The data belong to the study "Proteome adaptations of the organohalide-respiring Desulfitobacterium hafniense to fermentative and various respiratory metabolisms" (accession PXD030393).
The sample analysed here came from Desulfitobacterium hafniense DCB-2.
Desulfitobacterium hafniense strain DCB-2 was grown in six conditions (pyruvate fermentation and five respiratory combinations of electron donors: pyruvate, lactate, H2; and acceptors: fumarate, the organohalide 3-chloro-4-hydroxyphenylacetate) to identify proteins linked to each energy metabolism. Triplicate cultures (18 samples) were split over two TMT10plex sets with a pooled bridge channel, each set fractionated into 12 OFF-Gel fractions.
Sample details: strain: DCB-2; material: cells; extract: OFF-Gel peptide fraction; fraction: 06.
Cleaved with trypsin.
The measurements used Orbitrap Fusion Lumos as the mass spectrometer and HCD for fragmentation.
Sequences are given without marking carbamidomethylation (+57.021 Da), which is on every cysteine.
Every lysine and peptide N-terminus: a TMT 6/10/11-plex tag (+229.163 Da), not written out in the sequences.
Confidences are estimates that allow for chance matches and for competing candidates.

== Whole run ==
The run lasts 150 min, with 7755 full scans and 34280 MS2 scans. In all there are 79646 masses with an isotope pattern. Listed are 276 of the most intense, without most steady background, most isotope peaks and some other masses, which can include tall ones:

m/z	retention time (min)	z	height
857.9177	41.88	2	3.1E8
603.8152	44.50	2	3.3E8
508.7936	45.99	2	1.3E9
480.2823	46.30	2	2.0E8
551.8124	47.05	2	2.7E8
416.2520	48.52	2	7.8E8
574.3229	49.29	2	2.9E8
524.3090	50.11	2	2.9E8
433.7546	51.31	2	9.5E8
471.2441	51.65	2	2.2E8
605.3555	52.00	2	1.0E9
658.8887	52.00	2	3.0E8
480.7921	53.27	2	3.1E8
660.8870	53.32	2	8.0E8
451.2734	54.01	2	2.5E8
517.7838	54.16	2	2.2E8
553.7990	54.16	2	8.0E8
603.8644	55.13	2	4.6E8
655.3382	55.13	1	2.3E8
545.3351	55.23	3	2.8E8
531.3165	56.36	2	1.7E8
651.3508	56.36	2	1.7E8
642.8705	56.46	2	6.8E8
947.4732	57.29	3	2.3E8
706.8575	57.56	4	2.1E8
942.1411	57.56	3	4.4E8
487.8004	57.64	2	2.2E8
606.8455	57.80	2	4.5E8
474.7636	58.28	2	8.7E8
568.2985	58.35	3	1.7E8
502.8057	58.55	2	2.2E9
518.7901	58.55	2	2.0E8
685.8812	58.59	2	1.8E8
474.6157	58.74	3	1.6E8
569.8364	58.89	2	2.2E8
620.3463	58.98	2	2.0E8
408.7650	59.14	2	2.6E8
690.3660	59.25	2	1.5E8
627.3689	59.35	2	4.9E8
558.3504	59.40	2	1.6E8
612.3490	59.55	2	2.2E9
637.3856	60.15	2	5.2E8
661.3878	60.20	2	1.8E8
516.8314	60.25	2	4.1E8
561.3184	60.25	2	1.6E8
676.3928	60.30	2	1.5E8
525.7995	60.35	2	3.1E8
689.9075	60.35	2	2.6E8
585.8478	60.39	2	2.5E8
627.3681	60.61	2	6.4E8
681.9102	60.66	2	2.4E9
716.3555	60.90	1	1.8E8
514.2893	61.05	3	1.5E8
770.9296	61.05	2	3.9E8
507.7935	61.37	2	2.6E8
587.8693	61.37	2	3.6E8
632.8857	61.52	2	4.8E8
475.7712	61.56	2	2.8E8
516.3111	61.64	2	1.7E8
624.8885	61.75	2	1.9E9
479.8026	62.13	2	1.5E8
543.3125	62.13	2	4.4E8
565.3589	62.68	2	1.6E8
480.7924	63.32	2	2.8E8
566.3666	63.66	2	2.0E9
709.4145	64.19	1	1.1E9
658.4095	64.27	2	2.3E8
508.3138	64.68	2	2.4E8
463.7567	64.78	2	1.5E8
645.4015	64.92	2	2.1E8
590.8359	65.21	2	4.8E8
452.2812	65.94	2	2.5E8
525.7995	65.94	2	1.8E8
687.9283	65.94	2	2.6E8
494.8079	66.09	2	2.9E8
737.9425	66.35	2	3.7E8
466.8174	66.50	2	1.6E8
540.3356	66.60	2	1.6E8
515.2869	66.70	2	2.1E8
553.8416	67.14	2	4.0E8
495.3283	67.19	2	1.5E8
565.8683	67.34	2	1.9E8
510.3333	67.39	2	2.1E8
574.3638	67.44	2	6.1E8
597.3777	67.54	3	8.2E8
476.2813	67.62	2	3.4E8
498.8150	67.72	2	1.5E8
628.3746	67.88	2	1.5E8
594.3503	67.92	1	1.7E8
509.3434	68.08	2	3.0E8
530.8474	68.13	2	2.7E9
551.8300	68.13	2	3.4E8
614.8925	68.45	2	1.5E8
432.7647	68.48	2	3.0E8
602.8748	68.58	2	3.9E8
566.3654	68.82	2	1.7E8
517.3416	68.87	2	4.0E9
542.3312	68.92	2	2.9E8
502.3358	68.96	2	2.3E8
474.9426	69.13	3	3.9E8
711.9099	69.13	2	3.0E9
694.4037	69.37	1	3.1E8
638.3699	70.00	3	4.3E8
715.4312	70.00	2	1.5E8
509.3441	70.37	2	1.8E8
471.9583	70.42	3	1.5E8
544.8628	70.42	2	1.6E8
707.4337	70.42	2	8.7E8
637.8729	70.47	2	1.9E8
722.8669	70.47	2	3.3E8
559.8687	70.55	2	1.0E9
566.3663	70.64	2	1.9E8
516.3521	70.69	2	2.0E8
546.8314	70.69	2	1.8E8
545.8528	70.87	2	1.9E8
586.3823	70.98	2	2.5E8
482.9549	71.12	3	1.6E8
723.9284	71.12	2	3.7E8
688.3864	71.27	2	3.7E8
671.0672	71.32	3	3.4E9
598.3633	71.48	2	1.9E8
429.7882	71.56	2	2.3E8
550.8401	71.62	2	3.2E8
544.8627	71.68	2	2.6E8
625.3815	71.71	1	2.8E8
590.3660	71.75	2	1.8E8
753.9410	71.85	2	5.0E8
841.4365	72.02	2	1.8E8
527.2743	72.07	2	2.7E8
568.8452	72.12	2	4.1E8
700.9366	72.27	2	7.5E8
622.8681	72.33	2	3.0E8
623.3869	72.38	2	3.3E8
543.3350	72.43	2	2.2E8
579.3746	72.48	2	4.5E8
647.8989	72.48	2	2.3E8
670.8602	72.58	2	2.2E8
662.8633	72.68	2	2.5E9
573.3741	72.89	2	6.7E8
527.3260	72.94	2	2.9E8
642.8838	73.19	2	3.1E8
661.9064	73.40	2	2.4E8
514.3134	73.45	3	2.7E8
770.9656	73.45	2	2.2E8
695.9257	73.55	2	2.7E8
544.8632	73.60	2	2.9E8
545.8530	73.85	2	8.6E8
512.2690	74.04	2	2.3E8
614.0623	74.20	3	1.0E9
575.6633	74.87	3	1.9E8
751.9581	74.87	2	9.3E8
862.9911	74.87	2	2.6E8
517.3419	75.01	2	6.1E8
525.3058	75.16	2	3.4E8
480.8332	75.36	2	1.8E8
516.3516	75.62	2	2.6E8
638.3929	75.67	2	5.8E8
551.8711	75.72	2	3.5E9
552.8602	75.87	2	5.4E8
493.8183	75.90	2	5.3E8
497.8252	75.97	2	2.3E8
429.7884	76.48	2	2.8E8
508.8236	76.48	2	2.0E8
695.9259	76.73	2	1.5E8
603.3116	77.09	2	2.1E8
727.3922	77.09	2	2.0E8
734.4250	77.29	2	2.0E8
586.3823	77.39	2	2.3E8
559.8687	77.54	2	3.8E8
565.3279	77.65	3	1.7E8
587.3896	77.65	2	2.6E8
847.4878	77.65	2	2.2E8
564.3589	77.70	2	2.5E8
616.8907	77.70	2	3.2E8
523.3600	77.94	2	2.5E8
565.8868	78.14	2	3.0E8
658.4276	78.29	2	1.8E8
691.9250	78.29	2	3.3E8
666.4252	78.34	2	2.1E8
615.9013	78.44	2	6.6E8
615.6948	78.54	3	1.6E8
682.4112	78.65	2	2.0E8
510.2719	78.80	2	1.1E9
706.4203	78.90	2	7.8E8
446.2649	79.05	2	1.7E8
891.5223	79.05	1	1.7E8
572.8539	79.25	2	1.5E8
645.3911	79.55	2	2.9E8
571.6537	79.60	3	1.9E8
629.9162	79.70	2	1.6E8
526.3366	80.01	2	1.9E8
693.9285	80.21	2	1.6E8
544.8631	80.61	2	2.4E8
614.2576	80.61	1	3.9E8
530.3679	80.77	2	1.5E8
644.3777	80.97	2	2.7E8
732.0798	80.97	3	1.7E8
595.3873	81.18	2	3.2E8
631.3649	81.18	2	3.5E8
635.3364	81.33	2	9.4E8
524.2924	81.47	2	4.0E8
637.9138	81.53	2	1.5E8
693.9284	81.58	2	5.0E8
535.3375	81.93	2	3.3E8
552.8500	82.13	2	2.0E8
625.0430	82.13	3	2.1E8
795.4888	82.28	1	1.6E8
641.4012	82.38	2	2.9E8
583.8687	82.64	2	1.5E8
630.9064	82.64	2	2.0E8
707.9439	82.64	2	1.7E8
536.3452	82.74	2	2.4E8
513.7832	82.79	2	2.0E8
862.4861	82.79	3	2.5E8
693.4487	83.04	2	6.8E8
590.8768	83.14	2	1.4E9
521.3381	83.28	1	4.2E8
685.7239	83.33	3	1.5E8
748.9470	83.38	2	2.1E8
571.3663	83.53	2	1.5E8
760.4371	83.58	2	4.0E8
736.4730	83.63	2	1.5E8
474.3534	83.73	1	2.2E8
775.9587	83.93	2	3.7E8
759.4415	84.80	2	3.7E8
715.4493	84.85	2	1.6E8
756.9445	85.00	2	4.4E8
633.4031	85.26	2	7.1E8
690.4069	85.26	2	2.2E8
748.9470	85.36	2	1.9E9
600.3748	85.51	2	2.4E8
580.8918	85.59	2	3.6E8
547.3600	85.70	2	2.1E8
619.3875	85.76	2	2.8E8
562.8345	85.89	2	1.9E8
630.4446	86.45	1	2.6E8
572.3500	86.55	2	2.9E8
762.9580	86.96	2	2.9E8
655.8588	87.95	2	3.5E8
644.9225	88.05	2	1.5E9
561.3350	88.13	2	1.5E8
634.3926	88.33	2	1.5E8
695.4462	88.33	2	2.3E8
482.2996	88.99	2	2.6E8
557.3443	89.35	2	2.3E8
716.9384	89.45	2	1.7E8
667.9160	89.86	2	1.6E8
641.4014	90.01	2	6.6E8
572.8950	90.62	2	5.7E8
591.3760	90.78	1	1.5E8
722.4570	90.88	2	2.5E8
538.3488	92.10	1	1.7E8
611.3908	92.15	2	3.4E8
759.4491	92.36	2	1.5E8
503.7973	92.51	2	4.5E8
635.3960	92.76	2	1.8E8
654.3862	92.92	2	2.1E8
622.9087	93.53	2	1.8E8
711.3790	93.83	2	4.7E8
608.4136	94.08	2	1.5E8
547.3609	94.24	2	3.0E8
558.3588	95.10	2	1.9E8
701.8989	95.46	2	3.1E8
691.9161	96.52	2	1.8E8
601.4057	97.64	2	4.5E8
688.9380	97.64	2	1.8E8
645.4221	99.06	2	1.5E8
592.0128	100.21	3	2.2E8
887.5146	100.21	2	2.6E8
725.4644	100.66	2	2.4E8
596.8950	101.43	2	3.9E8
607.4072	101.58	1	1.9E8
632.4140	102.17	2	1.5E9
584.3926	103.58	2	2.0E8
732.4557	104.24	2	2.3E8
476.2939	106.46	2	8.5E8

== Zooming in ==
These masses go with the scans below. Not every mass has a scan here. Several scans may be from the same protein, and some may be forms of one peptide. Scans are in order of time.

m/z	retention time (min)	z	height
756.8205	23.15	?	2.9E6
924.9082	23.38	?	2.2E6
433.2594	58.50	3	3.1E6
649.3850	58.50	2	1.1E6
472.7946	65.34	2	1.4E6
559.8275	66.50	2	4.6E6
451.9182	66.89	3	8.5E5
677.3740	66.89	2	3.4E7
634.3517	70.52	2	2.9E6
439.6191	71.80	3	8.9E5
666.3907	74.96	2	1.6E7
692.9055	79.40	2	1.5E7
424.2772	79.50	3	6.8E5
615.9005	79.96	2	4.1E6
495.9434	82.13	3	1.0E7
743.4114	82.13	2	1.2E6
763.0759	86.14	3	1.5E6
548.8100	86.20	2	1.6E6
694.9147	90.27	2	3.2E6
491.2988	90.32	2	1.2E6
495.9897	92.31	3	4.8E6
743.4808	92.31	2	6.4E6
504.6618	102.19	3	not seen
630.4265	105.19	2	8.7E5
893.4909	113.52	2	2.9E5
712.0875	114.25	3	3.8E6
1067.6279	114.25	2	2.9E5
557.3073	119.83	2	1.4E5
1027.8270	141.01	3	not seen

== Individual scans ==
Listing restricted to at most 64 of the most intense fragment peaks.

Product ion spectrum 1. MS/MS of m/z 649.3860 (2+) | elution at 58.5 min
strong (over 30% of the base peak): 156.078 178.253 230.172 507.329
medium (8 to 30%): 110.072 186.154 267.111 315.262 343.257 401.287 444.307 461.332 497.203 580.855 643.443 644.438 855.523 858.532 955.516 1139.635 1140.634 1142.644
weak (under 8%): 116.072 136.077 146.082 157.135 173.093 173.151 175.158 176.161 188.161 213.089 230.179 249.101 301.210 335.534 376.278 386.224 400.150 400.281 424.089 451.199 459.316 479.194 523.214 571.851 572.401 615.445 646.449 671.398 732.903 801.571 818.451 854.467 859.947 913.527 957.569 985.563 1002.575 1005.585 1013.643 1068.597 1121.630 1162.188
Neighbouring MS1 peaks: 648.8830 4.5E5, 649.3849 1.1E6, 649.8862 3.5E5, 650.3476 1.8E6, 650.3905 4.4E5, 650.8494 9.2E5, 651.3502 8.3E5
Likeliest peptide: LTKPDEH (prob. 99%)
Ion assignments:
whole tag: 230.172
b5(2+): 507.329
y1: 156.078
y4: 497.203
b1: 343.257
immonium H: 110.072
a1: 315.262
b2: 444.307
y2-18: 267.111
y6: 955.516
internal TKPD: 671.398
y3: 400.150
b5: 1013.643
b6(2+): 571.851
b3: 801.571
y4-18: 479.194
y5: 854.467

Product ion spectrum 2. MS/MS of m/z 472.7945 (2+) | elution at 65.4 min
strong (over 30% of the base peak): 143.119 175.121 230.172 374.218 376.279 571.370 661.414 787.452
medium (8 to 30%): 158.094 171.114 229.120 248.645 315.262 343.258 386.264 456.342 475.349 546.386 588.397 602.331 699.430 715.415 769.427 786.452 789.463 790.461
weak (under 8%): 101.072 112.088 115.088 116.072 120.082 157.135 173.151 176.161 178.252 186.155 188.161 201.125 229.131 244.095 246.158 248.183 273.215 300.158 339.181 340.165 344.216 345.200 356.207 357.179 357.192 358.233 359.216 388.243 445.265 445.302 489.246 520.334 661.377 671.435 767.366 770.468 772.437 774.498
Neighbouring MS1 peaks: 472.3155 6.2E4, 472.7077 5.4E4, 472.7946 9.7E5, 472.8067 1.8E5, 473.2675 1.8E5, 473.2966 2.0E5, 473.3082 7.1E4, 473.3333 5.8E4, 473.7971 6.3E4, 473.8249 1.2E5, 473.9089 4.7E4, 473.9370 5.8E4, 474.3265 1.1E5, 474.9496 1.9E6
Likeliest peptide: LLDGAAR (prob. 95%)
Ion assignments:
whole tag: 230.172
b3: 571.370
y4: 374.218
y1: 175.121
b1: 343.258
b5: 699.430
y1-17: 158.094
b2: 456.342
y6: 602.331
a1: 315.262
y2-17: 229.131
a5: 671.435
y4-18: 356.207
y5: 489.246
immonium R-17: 112.088
y2: 246.158
internal DGA: 244.095
internal LDGA: 357.179
y4-17: 357.192
b6: 770.468

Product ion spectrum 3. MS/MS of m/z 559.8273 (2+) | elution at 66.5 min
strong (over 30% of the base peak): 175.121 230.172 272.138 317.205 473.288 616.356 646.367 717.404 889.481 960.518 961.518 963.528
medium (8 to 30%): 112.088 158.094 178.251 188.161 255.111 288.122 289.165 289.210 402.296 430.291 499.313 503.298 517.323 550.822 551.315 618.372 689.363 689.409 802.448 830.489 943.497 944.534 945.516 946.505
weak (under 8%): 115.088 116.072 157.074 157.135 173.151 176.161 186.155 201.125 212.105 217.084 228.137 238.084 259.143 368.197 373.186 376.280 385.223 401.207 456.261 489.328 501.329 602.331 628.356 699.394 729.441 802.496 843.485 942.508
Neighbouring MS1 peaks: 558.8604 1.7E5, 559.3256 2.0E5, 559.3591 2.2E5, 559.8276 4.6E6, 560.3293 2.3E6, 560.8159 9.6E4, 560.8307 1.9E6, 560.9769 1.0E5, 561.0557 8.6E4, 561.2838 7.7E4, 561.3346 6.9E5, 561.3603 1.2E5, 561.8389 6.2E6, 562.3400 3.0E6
Likeliest peptide: SISEALNR (prob. 99%)
Ion assignments:
b5: 717.404
b4: 646.367
y1: 175.121
whole tag: 230.172
y4: 473.288
b1: 317.205
y2-17: 272.138
b2: 430.291
b6: 830.489
y6: 689.363
y7: 802.448
b3: 517.323
a4: 618.372
a1: 289.210
y1-17: 158.094
precursor-18(2+): 550.822
a5: 689.409
precursor-17(2+): 551.315
a2: 402.296
internal SEA: 288.122
y2: 289.165
b7: 944.534
b3-18: 499.313
immonium R-17: 112.088
b4-18: 628.356
internal ISEA: 401.207
y5: 602.331
y3-17: 385.223
y4-17: 456.261
internal IS: 201.125
internal LN: 228.137
internal SE: 217.084
a6: 802.496
b5-18: 699.394
a3: 489.328

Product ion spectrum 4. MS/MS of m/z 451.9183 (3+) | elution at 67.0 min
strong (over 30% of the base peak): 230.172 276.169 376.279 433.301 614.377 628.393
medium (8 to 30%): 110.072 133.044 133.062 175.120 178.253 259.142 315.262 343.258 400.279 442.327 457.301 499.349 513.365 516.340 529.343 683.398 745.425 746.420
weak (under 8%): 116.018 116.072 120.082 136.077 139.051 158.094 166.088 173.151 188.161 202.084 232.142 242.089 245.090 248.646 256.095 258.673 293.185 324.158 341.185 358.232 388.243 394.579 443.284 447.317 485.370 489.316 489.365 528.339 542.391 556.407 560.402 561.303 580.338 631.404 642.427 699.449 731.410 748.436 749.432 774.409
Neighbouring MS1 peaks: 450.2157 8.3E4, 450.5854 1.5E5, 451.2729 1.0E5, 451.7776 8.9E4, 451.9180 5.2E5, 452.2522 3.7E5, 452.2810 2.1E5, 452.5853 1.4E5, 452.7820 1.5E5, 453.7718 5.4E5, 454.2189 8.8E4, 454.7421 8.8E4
Likeliest peptide: LVGDCM(+15.99)GK (prob. 99%)
Ion assignments:
whole tag: 230.172
y2: 433.301
b4: 614.377
y1: 376.279
b1: 343.258
b3: 499.349
b2: 442.327
a1: 315.262
immonium C(cam): 133.044
y3-64: 516.340
b5: 774.409
y3: 580.338

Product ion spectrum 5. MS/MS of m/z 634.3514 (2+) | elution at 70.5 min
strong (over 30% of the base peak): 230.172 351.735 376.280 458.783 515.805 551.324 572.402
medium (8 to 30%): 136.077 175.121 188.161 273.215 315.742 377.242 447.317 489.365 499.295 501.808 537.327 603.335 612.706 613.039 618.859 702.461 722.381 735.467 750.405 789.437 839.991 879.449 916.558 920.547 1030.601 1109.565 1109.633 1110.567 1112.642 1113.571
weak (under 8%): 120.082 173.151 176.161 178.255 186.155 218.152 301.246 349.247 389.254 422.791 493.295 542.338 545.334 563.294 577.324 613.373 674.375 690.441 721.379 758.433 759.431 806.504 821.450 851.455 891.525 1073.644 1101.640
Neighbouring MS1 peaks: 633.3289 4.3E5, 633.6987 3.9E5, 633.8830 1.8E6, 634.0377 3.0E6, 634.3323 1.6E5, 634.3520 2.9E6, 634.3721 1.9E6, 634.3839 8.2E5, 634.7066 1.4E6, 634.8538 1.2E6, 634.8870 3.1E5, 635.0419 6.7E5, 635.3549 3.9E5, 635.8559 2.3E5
Likeliest peptide: NSATFELTR (prob. 90%)
Ion assignments:
whole tag: 230.172
b6: 879.449
y1: 175.121
b4: 603.335
b5: 750.405
immonium F: 120.082
y3: 389.254
a6: 851.455

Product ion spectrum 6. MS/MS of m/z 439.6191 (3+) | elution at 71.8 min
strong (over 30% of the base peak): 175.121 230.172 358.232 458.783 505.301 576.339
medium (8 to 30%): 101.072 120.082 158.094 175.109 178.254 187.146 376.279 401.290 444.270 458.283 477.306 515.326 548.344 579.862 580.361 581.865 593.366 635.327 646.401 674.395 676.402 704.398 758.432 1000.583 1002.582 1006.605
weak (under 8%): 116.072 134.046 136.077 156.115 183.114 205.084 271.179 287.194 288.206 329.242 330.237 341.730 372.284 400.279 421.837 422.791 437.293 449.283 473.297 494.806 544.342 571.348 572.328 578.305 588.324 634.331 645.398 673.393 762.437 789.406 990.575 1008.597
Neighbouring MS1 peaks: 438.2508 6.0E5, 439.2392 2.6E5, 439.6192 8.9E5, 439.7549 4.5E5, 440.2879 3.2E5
Likeliest peptide: VDKDILR (prob. 98%)
Ion assignments:
b4(2+): 458.783
y1: 175.121
whole tag: 230.172
y3: 401.290
b2: 444.270
b5(2+): 515.326
y1-17: 158.094
b1: 329.242
y2-17: 271.179
internal DKD: 588.324
y5(2+): 437.293
y6(2+): 494.806
y2: 288.206

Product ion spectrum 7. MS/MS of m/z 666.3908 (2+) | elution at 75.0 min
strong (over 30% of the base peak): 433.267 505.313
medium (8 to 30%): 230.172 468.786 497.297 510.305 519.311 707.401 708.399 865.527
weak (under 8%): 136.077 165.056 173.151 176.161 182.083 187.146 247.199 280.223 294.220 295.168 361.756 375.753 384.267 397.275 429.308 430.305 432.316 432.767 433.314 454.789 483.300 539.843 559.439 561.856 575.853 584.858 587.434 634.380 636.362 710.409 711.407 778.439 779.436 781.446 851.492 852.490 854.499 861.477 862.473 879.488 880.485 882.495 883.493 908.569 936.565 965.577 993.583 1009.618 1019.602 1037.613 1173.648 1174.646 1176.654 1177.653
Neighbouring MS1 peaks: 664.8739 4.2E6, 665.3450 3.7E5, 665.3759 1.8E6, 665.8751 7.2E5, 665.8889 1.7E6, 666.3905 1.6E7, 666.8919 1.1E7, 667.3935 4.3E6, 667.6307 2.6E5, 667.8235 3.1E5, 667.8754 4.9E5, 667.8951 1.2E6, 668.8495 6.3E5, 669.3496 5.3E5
Likeliest peptide: KYDATIY (prob. 95%)
Ion assignments:
b5(2+): 519.311
b4(2+): 468.786
whole tag: 230.172
b3: 865.527
b5-18(2+): 510.305
b4: 936.565
b5: 1037.613
a5: 1009.618
b1: 587.434
immonium Y: 136.077
b6(2+): 575.853
y1: 182.083
b5-18: 1019.602
y2: 295.168
a4: 908.569
a1: 559.439

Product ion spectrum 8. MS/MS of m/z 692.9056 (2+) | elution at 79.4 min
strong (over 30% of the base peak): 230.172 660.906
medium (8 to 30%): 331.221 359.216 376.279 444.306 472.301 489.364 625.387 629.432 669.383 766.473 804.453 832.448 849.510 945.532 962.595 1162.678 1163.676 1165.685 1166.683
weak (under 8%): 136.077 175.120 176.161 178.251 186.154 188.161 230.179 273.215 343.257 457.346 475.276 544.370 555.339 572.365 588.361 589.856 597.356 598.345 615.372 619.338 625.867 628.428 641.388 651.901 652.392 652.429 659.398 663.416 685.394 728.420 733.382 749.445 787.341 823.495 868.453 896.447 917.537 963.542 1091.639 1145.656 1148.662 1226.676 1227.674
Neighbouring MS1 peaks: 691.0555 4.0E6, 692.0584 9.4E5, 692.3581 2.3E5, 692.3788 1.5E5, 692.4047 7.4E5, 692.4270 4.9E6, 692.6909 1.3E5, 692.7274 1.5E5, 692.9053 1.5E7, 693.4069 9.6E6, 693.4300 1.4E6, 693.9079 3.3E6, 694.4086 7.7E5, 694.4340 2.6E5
Likeliest peptide: ELM(+15.99)NYIK (prob. 99%)
Ion assignments:
precursor-64(2+): 660.906
whole tag: 230.172
b1: 359.216
y1: 376.279
a1: 331.221
b5-64: 832.448
b2: 472.301
y5-64: 849.510
b4-64: 669.383
y2: 489.364
a2: 444.306
y6-64: 962.595
y4: 766.473
b6-64: 945.532
b3-64: 555.339
y3: 652.429
b4: 733.382
b5: 896.447
y4-17: 749.445
immonium Y: 136.077
b3: 619.338
a5: 868.453

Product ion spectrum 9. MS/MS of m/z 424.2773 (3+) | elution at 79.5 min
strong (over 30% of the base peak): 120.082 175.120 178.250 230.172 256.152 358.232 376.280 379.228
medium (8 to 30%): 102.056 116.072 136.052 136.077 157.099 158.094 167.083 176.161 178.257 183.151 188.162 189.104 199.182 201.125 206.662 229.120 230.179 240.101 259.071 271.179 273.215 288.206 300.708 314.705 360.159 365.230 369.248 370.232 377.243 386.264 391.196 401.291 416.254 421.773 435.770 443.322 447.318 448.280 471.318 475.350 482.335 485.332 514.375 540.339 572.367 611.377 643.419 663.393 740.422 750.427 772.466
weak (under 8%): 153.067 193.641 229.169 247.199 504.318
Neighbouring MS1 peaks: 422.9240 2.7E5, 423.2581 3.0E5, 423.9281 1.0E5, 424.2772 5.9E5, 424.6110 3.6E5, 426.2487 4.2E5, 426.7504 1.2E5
Likeliest peptide: RIEEILIR (prob. 99%)
Ion assignments:
whole tag: 230.172
y1: 175.120
b4(2+): 379.228
y3: 401.291
b5(2+): 435.770
y4: 514.375
b7-17(2+): 540.339
y2: 288.206
immonium E: 102.056
b3-17: 611.377
y5: 643.419
b4-17: 740.422
y1-17: 158.094
b2-17: 482.335
y2-17: 271.179
b3(2+): 314.705
y6: 772.466
b1(2+): 193.641

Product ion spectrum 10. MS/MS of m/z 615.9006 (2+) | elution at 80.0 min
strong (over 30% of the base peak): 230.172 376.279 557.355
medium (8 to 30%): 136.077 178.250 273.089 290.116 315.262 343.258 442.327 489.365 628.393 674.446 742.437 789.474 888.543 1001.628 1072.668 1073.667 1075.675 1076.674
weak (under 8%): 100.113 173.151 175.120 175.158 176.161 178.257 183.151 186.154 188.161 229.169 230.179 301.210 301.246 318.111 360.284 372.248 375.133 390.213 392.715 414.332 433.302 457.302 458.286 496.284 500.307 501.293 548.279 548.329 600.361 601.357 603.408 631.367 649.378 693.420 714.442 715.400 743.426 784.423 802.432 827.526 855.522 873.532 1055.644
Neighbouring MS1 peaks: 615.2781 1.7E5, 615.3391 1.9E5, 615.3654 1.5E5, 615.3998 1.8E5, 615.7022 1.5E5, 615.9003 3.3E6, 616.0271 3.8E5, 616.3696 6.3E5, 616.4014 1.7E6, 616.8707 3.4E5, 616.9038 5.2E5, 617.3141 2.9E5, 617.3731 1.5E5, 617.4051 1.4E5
Likeliest peptide: IVDANLK (prob. 90%)
Ion assignments:
whole tag: 230.172
y1: 376.279
b3: 557.355
b1: 343.258
a1: 315.262
y4: 674.446
y6: 888.543
b5: 742.437
y5: 789.474
y2: 489.365
b2: 442.327
b4: 628.393
b6: 855.522
y3: 603.408
a6: 827.526
a5: 714.442
a2: 414.332

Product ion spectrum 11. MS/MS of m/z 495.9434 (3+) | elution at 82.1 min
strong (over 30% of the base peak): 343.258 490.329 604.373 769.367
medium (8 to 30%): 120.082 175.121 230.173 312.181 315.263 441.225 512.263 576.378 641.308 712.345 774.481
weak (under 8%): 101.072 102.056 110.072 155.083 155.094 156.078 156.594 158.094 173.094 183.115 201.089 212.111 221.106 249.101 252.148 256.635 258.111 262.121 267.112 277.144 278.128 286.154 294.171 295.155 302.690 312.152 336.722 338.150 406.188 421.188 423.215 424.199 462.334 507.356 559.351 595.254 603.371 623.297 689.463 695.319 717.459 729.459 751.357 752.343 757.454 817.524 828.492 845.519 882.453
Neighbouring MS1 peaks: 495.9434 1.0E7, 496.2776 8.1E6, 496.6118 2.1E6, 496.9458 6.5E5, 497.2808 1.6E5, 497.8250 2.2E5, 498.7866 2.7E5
Likeliest peptide: LFNLGAEAEHR (prob. 99%)
Ion assignments:
b3: 604.373
b2: 490.329
y7: 769.367
b1: 343.258
y2: 312.181
y4: 512.263
y5: 641.308
y1: 175.121
b5: 774.481
y6: 712.345
a3: 576.378
whole tag: 230.173
immonium F: 120.082
a1: 315.263
y3: 441.225
immonium H: 110.072
y5-18: 623.297
y2-17: 295.155
b4: 717.459
y5-18(2+): 312.152
b5-17: 757.454
a2: 462.334
a4: 689.463
immonium E: 102.056
internal AE-28: 173.094
b6: 845.519
internal AE: 201.089
y1-17: 158.094
y7-17: 752.343
internal EH-18: 249.101
internal EH: 267.112
y7-18: 751.357
y2-18: 294.171
y2(2+): 156.594
a6: 817.524
y4(2+): 256.635
y8: 882.453
y3-18: 423.215
y3-17: 424.199
internal AEH: 338.150
internal FN: 262.121
internal GAE: 258.111
b6-17: 828.492
y3-18(2+): 212.111
y6-17: 695.319

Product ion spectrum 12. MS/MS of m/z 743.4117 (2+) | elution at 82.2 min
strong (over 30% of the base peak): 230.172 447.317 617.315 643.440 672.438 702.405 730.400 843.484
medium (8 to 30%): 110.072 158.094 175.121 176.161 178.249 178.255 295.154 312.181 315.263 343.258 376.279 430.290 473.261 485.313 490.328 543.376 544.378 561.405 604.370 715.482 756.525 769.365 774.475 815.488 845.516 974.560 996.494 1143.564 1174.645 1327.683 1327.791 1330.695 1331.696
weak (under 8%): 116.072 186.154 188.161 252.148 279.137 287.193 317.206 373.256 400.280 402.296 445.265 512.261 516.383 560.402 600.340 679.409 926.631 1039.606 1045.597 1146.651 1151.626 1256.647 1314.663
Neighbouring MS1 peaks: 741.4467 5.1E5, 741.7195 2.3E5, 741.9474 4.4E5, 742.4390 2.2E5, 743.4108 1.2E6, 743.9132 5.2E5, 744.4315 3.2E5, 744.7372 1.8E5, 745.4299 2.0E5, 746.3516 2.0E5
Same neutral mass as scan 11, in a different charge state and at about the same time. Shared peaks include scan 11's b2, b3, b5, b6, y1, y2, y4 and y7.
Likeliest peptide: LFNLGAEAEHR (prob. 99%)
Ion assignments:
whole tag: 230.172
y1: 175.121
b1: 343.258
y2: 312.181
b3: 604.370
immonium H: 110.072
y10: 1143.564
a1: 315.263
b6: 845.516
y7: 769.365
b9: 1174.645
y2-17: 295.154
b7: 974.560
b5: 774.475
y9: 996.494
y1-17: 158.094
b2: 490.328
b8: 1045.597
y4: 512.261
a9: 1146.651

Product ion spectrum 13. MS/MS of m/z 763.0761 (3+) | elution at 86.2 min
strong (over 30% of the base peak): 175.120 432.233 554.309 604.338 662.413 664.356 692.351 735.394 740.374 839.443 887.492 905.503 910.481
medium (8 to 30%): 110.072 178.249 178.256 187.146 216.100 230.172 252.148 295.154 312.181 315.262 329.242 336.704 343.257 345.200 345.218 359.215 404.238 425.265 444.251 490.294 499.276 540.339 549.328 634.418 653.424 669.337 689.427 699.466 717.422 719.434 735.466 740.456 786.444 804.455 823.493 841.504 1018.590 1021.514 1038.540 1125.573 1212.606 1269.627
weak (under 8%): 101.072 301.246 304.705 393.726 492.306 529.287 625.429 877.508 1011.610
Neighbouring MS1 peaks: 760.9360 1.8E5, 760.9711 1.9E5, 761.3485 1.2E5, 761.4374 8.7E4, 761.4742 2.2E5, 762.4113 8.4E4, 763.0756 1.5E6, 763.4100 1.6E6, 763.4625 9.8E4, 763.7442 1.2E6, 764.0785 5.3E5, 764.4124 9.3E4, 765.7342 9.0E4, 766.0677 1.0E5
Likeliest peptide: LM(+15.99)NISTIGSSQAVADELHR (prob. 99%)
Ion assignments:
y6: 740.374
y8: 910.481
y4: 554.309
b3: 604.338
y7: 839.443
b6: 905.503
y1: 175.120
b6-18: 887.492
whole tag: 230.172
b4: 717.422
y12: 1269.627
y5: 669.337
b5: 804.455
b1: 343.257
b3-64: 540.339
b2: 490.294
y3: 425.265
y2: 312.181
b6-64: 841.504
y9: 1038.540
internal SQ: 216.100
b5-64: 740.456
y9-17: 1021.514
a4: 689.427
b5-18: 786.444
y10: 1125.573
b7: 1018.590
immonium H: 110.072
y2-17: 295.154
a1: 315.262
y11: 1212.606
b4-64: 653.424
b8-64: 1011.610
immonium Q: 101.072
a6: 877.508

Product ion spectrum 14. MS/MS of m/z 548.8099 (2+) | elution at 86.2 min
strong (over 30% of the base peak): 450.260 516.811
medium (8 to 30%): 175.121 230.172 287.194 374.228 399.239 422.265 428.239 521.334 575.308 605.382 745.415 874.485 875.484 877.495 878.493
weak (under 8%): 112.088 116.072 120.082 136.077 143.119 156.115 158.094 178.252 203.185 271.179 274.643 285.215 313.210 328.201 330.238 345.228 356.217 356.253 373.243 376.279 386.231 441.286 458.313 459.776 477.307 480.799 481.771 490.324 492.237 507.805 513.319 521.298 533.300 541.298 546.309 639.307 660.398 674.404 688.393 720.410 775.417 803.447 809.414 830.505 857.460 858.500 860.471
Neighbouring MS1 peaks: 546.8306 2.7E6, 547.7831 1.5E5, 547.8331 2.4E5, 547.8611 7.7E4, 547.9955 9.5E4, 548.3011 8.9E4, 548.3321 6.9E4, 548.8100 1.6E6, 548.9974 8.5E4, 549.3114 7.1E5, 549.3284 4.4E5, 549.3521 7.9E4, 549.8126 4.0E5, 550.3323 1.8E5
Likeliest peptide: M(+15.99)DFLGLR (prob. 99%)
Ion assignments:
precursor-64(2+): 516.811
b5-64: 745.415
y5: 605.382
y1: 175.121
b2-64: 428.239
whole tag: 230.172
b3-64: 575.308
b4-64: 688.393
y6: 720.410
y1-17: 158.094
y3-17: 328.201
b5: 809.414
b6-64: 858.500
y2-17: 271.179
immonium F: 120.082
b2: 492.237
b3: 639.307
y3: 345.228
immonium R-17: 112.088
y4: 458.313
y4-17: 441.286

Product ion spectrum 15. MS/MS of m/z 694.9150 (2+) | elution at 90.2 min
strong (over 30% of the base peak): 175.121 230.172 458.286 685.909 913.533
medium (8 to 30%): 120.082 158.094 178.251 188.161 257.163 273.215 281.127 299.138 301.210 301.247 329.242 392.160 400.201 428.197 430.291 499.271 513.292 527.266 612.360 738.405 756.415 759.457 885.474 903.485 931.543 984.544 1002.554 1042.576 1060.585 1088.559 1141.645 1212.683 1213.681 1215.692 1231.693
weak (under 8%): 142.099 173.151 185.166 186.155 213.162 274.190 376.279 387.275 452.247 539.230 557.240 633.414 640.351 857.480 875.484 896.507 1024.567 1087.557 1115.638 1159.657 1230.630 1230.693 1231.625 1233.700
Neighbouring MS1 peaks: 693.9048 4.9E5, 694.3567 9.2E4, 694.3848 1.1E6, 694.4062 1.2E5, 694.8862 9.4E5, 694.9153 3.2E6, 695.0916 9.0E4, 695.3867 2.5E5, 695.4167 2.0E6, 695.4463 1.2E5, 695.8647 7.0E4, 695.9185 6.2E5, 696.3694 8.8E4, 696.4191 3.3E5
Likeliest peptide: VEP(+15.99)GQFVIVR (prob. 55%)
Ion assignments:
whole tag: 230.172
y1: 175.121
b2: 458.286
precursor-18(2+): 685.909
b1: 329.242
a1: 301.247
b5: 756.415
b6-18: 885.474
y8: 931.543
b5-18: 738.405
b6: 903.485
immonium F: 120.082
a2: 430.291
b7: 1002.554
y9-18: 1042.576
b7-18: 984.544
internal P(+15.99)GQ: 299.138
y2-17: 257.163
y9: 1060.585
y1-17: 158.094
a6: 875.484
internal VI-28: 185.166
internal VI: 213.162
y2: 274.190
b8: 1115.638
y3: 387.275
y5: 633.414

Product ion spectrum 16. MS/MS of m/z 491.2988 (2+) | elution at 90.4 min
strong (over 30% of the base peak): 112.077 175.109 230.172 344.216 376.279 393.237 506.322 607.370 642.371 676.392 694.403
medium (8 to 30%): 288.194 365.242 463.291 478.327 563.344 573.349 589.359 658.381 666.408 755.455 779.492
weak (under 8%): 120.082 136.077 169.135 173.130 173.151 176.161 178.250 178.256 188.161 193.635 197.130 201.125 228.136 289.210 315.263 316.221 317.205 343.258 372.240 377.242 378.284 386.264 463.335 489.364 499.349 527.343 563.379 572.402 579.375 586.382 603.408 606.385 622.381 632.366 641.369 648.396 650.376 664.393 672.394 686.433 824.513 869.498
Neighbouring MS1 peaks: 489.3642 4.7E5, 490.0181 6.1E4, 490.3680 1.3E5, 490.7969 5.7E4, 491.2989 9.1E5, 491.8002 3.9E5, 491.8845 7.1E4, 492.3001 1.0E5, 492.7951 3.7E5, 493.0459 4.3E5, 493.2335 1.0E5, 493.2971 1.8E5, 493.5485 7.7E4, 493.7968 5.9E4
Likeliest peptide: not identified

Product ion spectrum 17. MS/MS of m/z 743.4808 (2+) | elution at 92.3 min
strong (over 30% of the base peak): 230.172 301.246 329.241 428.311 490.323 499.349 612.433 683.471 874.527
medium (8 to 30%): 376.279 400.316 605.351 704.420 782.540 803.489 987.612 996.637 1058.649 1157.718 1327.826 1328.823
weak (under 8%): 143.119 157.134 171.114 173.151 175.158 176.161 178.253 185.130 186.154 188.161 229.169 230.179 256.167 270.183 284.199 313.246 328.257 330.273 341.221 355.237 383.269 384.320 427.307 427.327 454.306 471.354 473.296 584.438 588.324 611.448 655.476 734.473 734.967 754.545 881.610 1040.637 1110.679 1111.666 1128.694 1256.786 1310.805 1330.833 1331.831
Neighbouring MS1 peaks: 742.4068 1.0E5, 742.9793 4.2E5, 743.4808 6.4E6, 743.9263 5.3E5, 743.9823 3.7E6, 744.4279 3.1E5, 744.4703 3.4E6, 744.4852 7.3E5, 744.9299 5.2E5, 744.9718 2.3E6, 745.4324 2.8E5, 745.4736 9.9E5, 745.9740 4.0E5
Likeliest peptide: VVAIAVVDNK (prob. 99%)
Ion assignments:
whole tag: 230.172
b3: 499.349
b1: 329.241
y2: 490.323
b5: 683.471
b2: 428.311
b4: 612.433
a1: 301.246
y6: 874.527
b6: 782.540
y4: 704.420
y3: 605.351
y8: 1058.649
y9: 1157.718
y5: 803.489
y7: 987.612
y1: 376.279
b8: 996.637
a2: 400.316
b7: 881.610
a3: 471.354
y2-17: 473.296
a4: 584.438
internal VAIA: 355.237
internal VAI: 284.199
internal AIA: 256.167
precursor-17(2+): 734.967
internal AI: 185.130
internal VA: 171.114
b9: 1110.679
a6: 754.545
a5: 655.476
y3-17: 588.324
internal AVV: 270.183
internal VA-28: 143.119
internal AI-28: 157.134
y8-18: 1040.637
precursor-18(2+): 734.473
internal IAVV: 383.269

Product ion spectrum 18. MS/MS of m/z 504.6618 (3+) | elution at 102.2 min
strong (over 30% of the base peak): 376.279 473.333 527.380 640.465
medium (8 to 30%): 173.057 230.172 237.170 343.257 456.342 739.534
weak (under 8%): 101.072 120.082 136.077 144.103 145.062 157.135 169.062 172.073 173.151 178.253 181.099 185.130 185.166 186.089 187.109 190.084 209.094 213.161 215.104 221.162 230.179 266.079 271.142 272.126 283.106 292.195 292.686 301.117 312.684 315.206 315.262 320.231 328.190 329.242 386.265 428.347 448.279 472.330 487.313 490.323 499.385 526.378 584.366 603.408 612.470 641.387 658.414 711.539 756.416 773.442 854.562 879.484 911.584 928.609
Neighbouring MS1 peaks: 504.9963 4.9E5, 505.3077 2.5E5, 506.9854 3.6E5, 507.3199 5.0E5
Likeliest peptide: ILALVDGQPK (prob. 99%)
Ion assignments:
y2: 473.333
b3: 527.380
b4: 640.465
y1: 376.279
b2: 456.342
whole tag: 230.172
y2(2+): 237.170
b1: 343.257
b5: 739.534
internal DG: 173.057
internal VD: 215.104
b6: 854.562
a1: 315.262
a4: 612.470
internal GQ: 186.089
internal DG-28: 145.062
a3: 499.385
y4-17: 641.387
y3-17: 584.366
y5: 773.442
immonium Q: 101.072
b7: 911.584
internal DGQ: 301.117
y4: 658.414
internal LA: 185.130
internal LV-28: 185.166
a5: 711.539
y5-17: 756.416
internal VD-28: 187.109
internal LVD: 328.190
a2: 428.347
internal VDG: 272.126
y3-17(2+): 292.686
internal LA-28: 157.135
internal LV: 213.161

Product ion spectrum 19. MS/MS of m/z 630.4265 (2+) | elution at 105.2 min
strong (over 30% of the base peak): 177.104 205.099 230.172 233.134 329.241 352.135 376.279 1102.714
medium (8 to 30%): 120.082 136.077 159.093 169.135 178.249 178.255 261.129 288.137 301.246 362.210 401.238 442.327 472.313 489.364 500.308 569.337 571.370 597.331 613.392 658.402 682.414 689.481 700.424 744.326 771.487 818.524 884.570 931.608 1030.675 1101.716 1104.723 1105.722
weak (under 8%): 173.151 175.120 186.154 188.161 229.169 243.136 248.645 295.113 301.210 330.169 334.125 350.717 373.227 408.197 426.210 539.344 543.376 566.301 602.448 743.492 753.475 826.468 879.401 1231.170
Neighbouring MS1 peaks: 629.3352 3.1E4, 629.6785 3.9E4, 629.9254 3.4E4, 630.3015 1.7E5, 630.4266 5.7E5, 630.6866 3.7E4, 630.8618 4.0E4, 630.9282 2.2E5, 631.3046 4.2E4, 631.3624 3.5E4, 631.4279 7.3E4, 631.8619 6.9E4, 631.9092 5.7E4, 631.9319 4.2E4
Likeliest peptide: VLESLLK (prob. 99%)
Ion assignments:
whole tag: 230.172
b1: 329.241
y1: 376.279
a1: 301.246
y6: 931.608
b3: 571.370
b5: 771.487
y4: 689.481
b4: 658.402
y2: 489.364
b2: 442.327
y5: 818.524
b6: 884.570
a5: 743.492
y3: 602.448
a3: 543.376
b5-18: 753.475
internal LES: 330.169

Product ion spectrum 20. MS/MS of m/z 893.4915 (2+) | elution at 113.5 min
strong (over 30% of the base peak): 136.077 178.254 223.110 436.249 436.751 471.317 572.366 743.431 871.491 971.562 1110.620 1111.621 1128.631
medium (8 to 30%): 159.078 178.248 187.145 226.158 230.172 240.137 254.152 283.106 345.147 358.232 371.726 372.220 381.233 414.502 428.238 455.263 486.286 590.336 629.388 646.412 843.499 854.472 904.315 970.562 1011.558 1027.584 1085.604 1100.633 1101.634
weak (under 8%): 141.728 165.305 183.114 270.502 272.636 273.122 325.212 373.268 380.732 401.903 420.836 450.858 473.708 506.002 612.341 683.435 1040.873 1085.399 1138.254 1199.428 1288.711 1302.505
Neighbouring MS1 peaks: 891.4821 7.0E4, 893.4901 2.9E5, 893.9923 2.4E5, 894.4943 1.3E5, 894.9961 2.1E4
Likeliest peptide: QLTGNQVGTLLSYY (prob. 99%)
Ion assignments:
b6: 871.491
b5: 743.431
immonium Y: 136.077
b9-18: 1110.620
b2: 471.317
b3: 572.366
b9: 1128.631
b1: 358.232
b7: 970.562
b4: 629.388
b8: 1027.584
whole tag: 230.172
a6: 843.499
a9 M+1: 1101.634
y2: 345.147
b6-17: 854.472
a9: 1100.633
internal TGN: 273.122

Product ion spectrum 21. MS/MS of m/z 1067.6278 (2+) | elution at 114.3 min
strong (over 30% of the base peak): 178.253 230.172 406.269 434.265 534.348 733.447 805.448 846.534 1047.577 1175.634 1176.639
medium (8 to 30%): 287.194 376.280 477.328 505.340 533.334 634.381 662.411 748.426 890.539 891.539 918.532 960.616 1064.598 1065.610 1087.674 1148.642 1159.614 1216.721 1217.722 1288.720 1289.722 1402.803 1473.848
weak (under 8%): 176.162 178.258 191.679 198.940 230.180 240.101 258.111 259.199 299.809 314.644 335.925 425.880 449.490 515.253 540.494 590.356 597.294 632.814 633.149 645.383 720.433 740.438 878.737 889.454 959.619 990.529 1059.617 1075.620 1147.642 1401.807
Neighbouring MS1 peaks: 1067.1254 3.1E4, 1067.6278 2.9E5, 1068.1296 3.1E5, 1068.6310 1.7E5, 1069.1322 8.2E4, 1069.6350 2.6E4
Likeliest peptide: GFVTNGLEQIIAQGTK (prob. 99%)
Ion assignments:
whole tag: 230.172
b2: 434.265
b9 M+1: 1176.639
y5: 733.447
a2: 406.269
b6: 805.448
y3: 534.348
b9: 1175.634
y6: 846.534
b8: 1047.577
b3: 533.334
y1: 376.280
b4: 634.381
b7: 918.532
b5: 748.426
y4: 662.411
b1: 287.194
y2: 477.328
a7: 890.539
b10: 1288.720
a3: 505.340
y9 M+1: 1217.722
y8: 1087.674
y9: 1216.721
a9 M+1: 1148.642
a9: 1147.642
a1: 259.199
y4-17: 645.383
a5: 720.433
b11: 1401.807
internal EQ: 258.111
internal EQ-18: 240.101
y7: 959.619

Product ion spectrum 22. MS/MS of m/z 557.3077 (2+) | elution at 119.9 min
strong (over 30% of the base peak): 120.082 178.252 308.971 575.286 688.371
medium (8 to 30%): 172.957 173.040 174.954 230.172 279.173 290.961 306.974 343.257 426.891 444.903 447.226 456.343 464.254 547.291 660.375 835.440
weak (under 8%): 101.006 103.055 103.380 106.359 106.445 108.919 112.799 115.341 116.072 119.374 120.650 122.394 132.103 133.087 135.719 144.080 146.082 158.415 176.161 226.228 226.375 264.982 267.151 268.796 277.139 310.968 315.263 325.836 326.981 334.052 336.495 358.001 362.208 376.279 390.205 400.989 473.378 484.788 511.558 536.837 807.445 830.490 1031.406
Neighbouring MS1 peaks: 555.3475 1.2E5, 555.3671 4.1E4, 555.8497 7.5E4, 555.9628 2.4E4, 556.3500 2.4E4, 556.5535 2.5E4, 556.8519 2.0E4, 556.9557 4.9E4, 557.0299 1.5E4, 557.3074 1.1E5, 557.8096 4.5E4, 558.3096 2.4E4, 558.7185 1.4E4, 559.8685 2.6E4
Likeliest peptide: CGQIFFI (prob. 75%)
Ion assignments:
immonium F: 120.082
b3: 575.286
b4: 688.371
a3: 547.291
a4: 660.375
whole tag: 230.172
b5: 835.440
b2: 447.226
y2: 279.173
b1: 390.205
a5: 807.445
y1: 132.103
a1: 362.208

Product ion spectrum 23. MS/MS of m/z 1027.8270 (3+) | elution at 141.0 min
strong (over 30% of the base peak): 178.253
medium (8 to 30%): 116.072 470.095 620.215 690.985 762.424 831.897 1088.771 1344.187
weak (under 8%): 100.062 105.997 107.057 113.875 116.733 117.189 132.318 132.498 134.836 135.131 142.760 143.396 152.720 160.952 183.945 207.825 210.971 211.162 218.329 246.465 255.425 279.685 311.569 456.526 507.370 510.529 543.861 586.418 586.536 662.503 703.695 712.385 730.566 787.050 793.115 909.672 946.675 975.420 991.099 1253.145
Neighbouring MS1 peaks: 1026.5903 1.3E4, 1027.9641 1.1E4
Likeliest peptide: no peptide assigned

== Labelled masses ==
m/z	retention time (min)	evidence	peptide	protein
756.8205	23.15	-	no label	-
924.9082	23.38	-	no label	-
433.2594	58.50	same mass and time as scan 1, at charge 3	LTKPDEH	gyrA
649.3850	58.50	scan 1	LTKPDEH	gyrA
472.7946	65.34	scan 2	LLDGAAR	DNA polymerase III subunit alpha (B8FTK4)
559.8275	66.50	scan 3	SISEALNR	Methyl-accepting chemotaxis sensory transducer (B8FZV8)
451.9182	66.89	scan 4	LVGDCM(+15.99)GK	gyrA
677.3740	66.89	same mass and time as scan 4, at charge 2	LVGDCM(+15.99)GK	gyrA
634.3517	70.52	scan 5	NSATFELTR	Radical SAM domain protein (B8FTU8)
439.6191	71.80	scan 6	VDKDILR	DNA polymerase III subunit alpha (B8FTK4)
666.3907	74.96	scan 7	KYDATIY	Iron-sulfur cluster carrier protein (B8G011)
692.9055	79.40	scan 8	ELM(+15.99)NYIK	gyrA
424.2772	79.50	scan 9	RIEEILIR	mutM
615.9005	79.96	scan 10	IVDANLK	Glycosyl transferase family 2 (B8FWH7)
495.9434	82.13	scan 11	LFNLGAEAEHR	rsmG
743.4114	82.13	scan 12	LFNLGAEAEHR	rsmG
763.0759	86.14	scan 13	LM(+15.99)NISTIGSSQAVADELHR	Methyl-accepting chemotaxis sensory transducer (B8FZV8)
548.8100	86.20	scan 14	M(+15.99)DFLGLR	DNA polymerase III subunit alpha (B8FTK4)
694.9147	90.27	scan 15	VEP(+15.99)GQFVIVR (uncertain)	Oxidoreductase FAD/NAD(P)-binding domain protein (B8FQ59), if the peptide is right
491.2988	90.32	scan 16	no label	-
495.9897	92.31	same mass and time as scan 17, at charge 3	VVAIAVVDNK	gyrA
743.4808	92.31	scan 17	VVAIAVVDNK	gyrA
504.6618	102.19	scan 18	ILALVDGQPK	gyrA
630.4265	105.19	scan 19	VLESLLK	DNA polymerase III subunit alpha (B8FTK4)
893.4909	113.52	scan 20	QLTGNQVGTLLSYY	Phosphoglucomutase (B8FXC0)
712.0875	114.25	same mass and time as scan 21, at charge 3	GFVTNGLEQIIAQGTK	Oxidoreductase FAD/NAD(P)-binding domain protein (B8FQ59)
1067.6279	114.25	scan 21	GFVTNGLEQIIAQGTK	Oxidoreductase FAD/NAD(P)-binding domain protein (B8FQ59)
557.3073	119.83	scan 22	CGQIFFI (uncertain)	Glycosyl transferase family 2 (B8FWH7), if the peptide is right
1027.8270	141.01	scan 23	no label	-

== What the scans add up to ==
- Scans 1, 4, 8, 17 and 18: 5 peptides of DNA gyrase subunit A (gyrA, B8FXX1). These scans cover residues 71-78, 209-215, 336-345, 656-662 and 802-811 of its 828 residues.
- Scans 2, 6, 14 and 19: 4 peptides of DNA polymerase III subunit alpha (Dhaf_2410, B8FTK4). These scans cover residues 14-20, 119-125, 549-555 and 871-877 of its 1190 residues.
- Scans 3 and 13: 2 peptides of Methyl-accepting chemotaxis sensory transducer (Dhaf_1122, B8FZV8). These scans cover residues 5-23 and 372-379 of its 396 residues.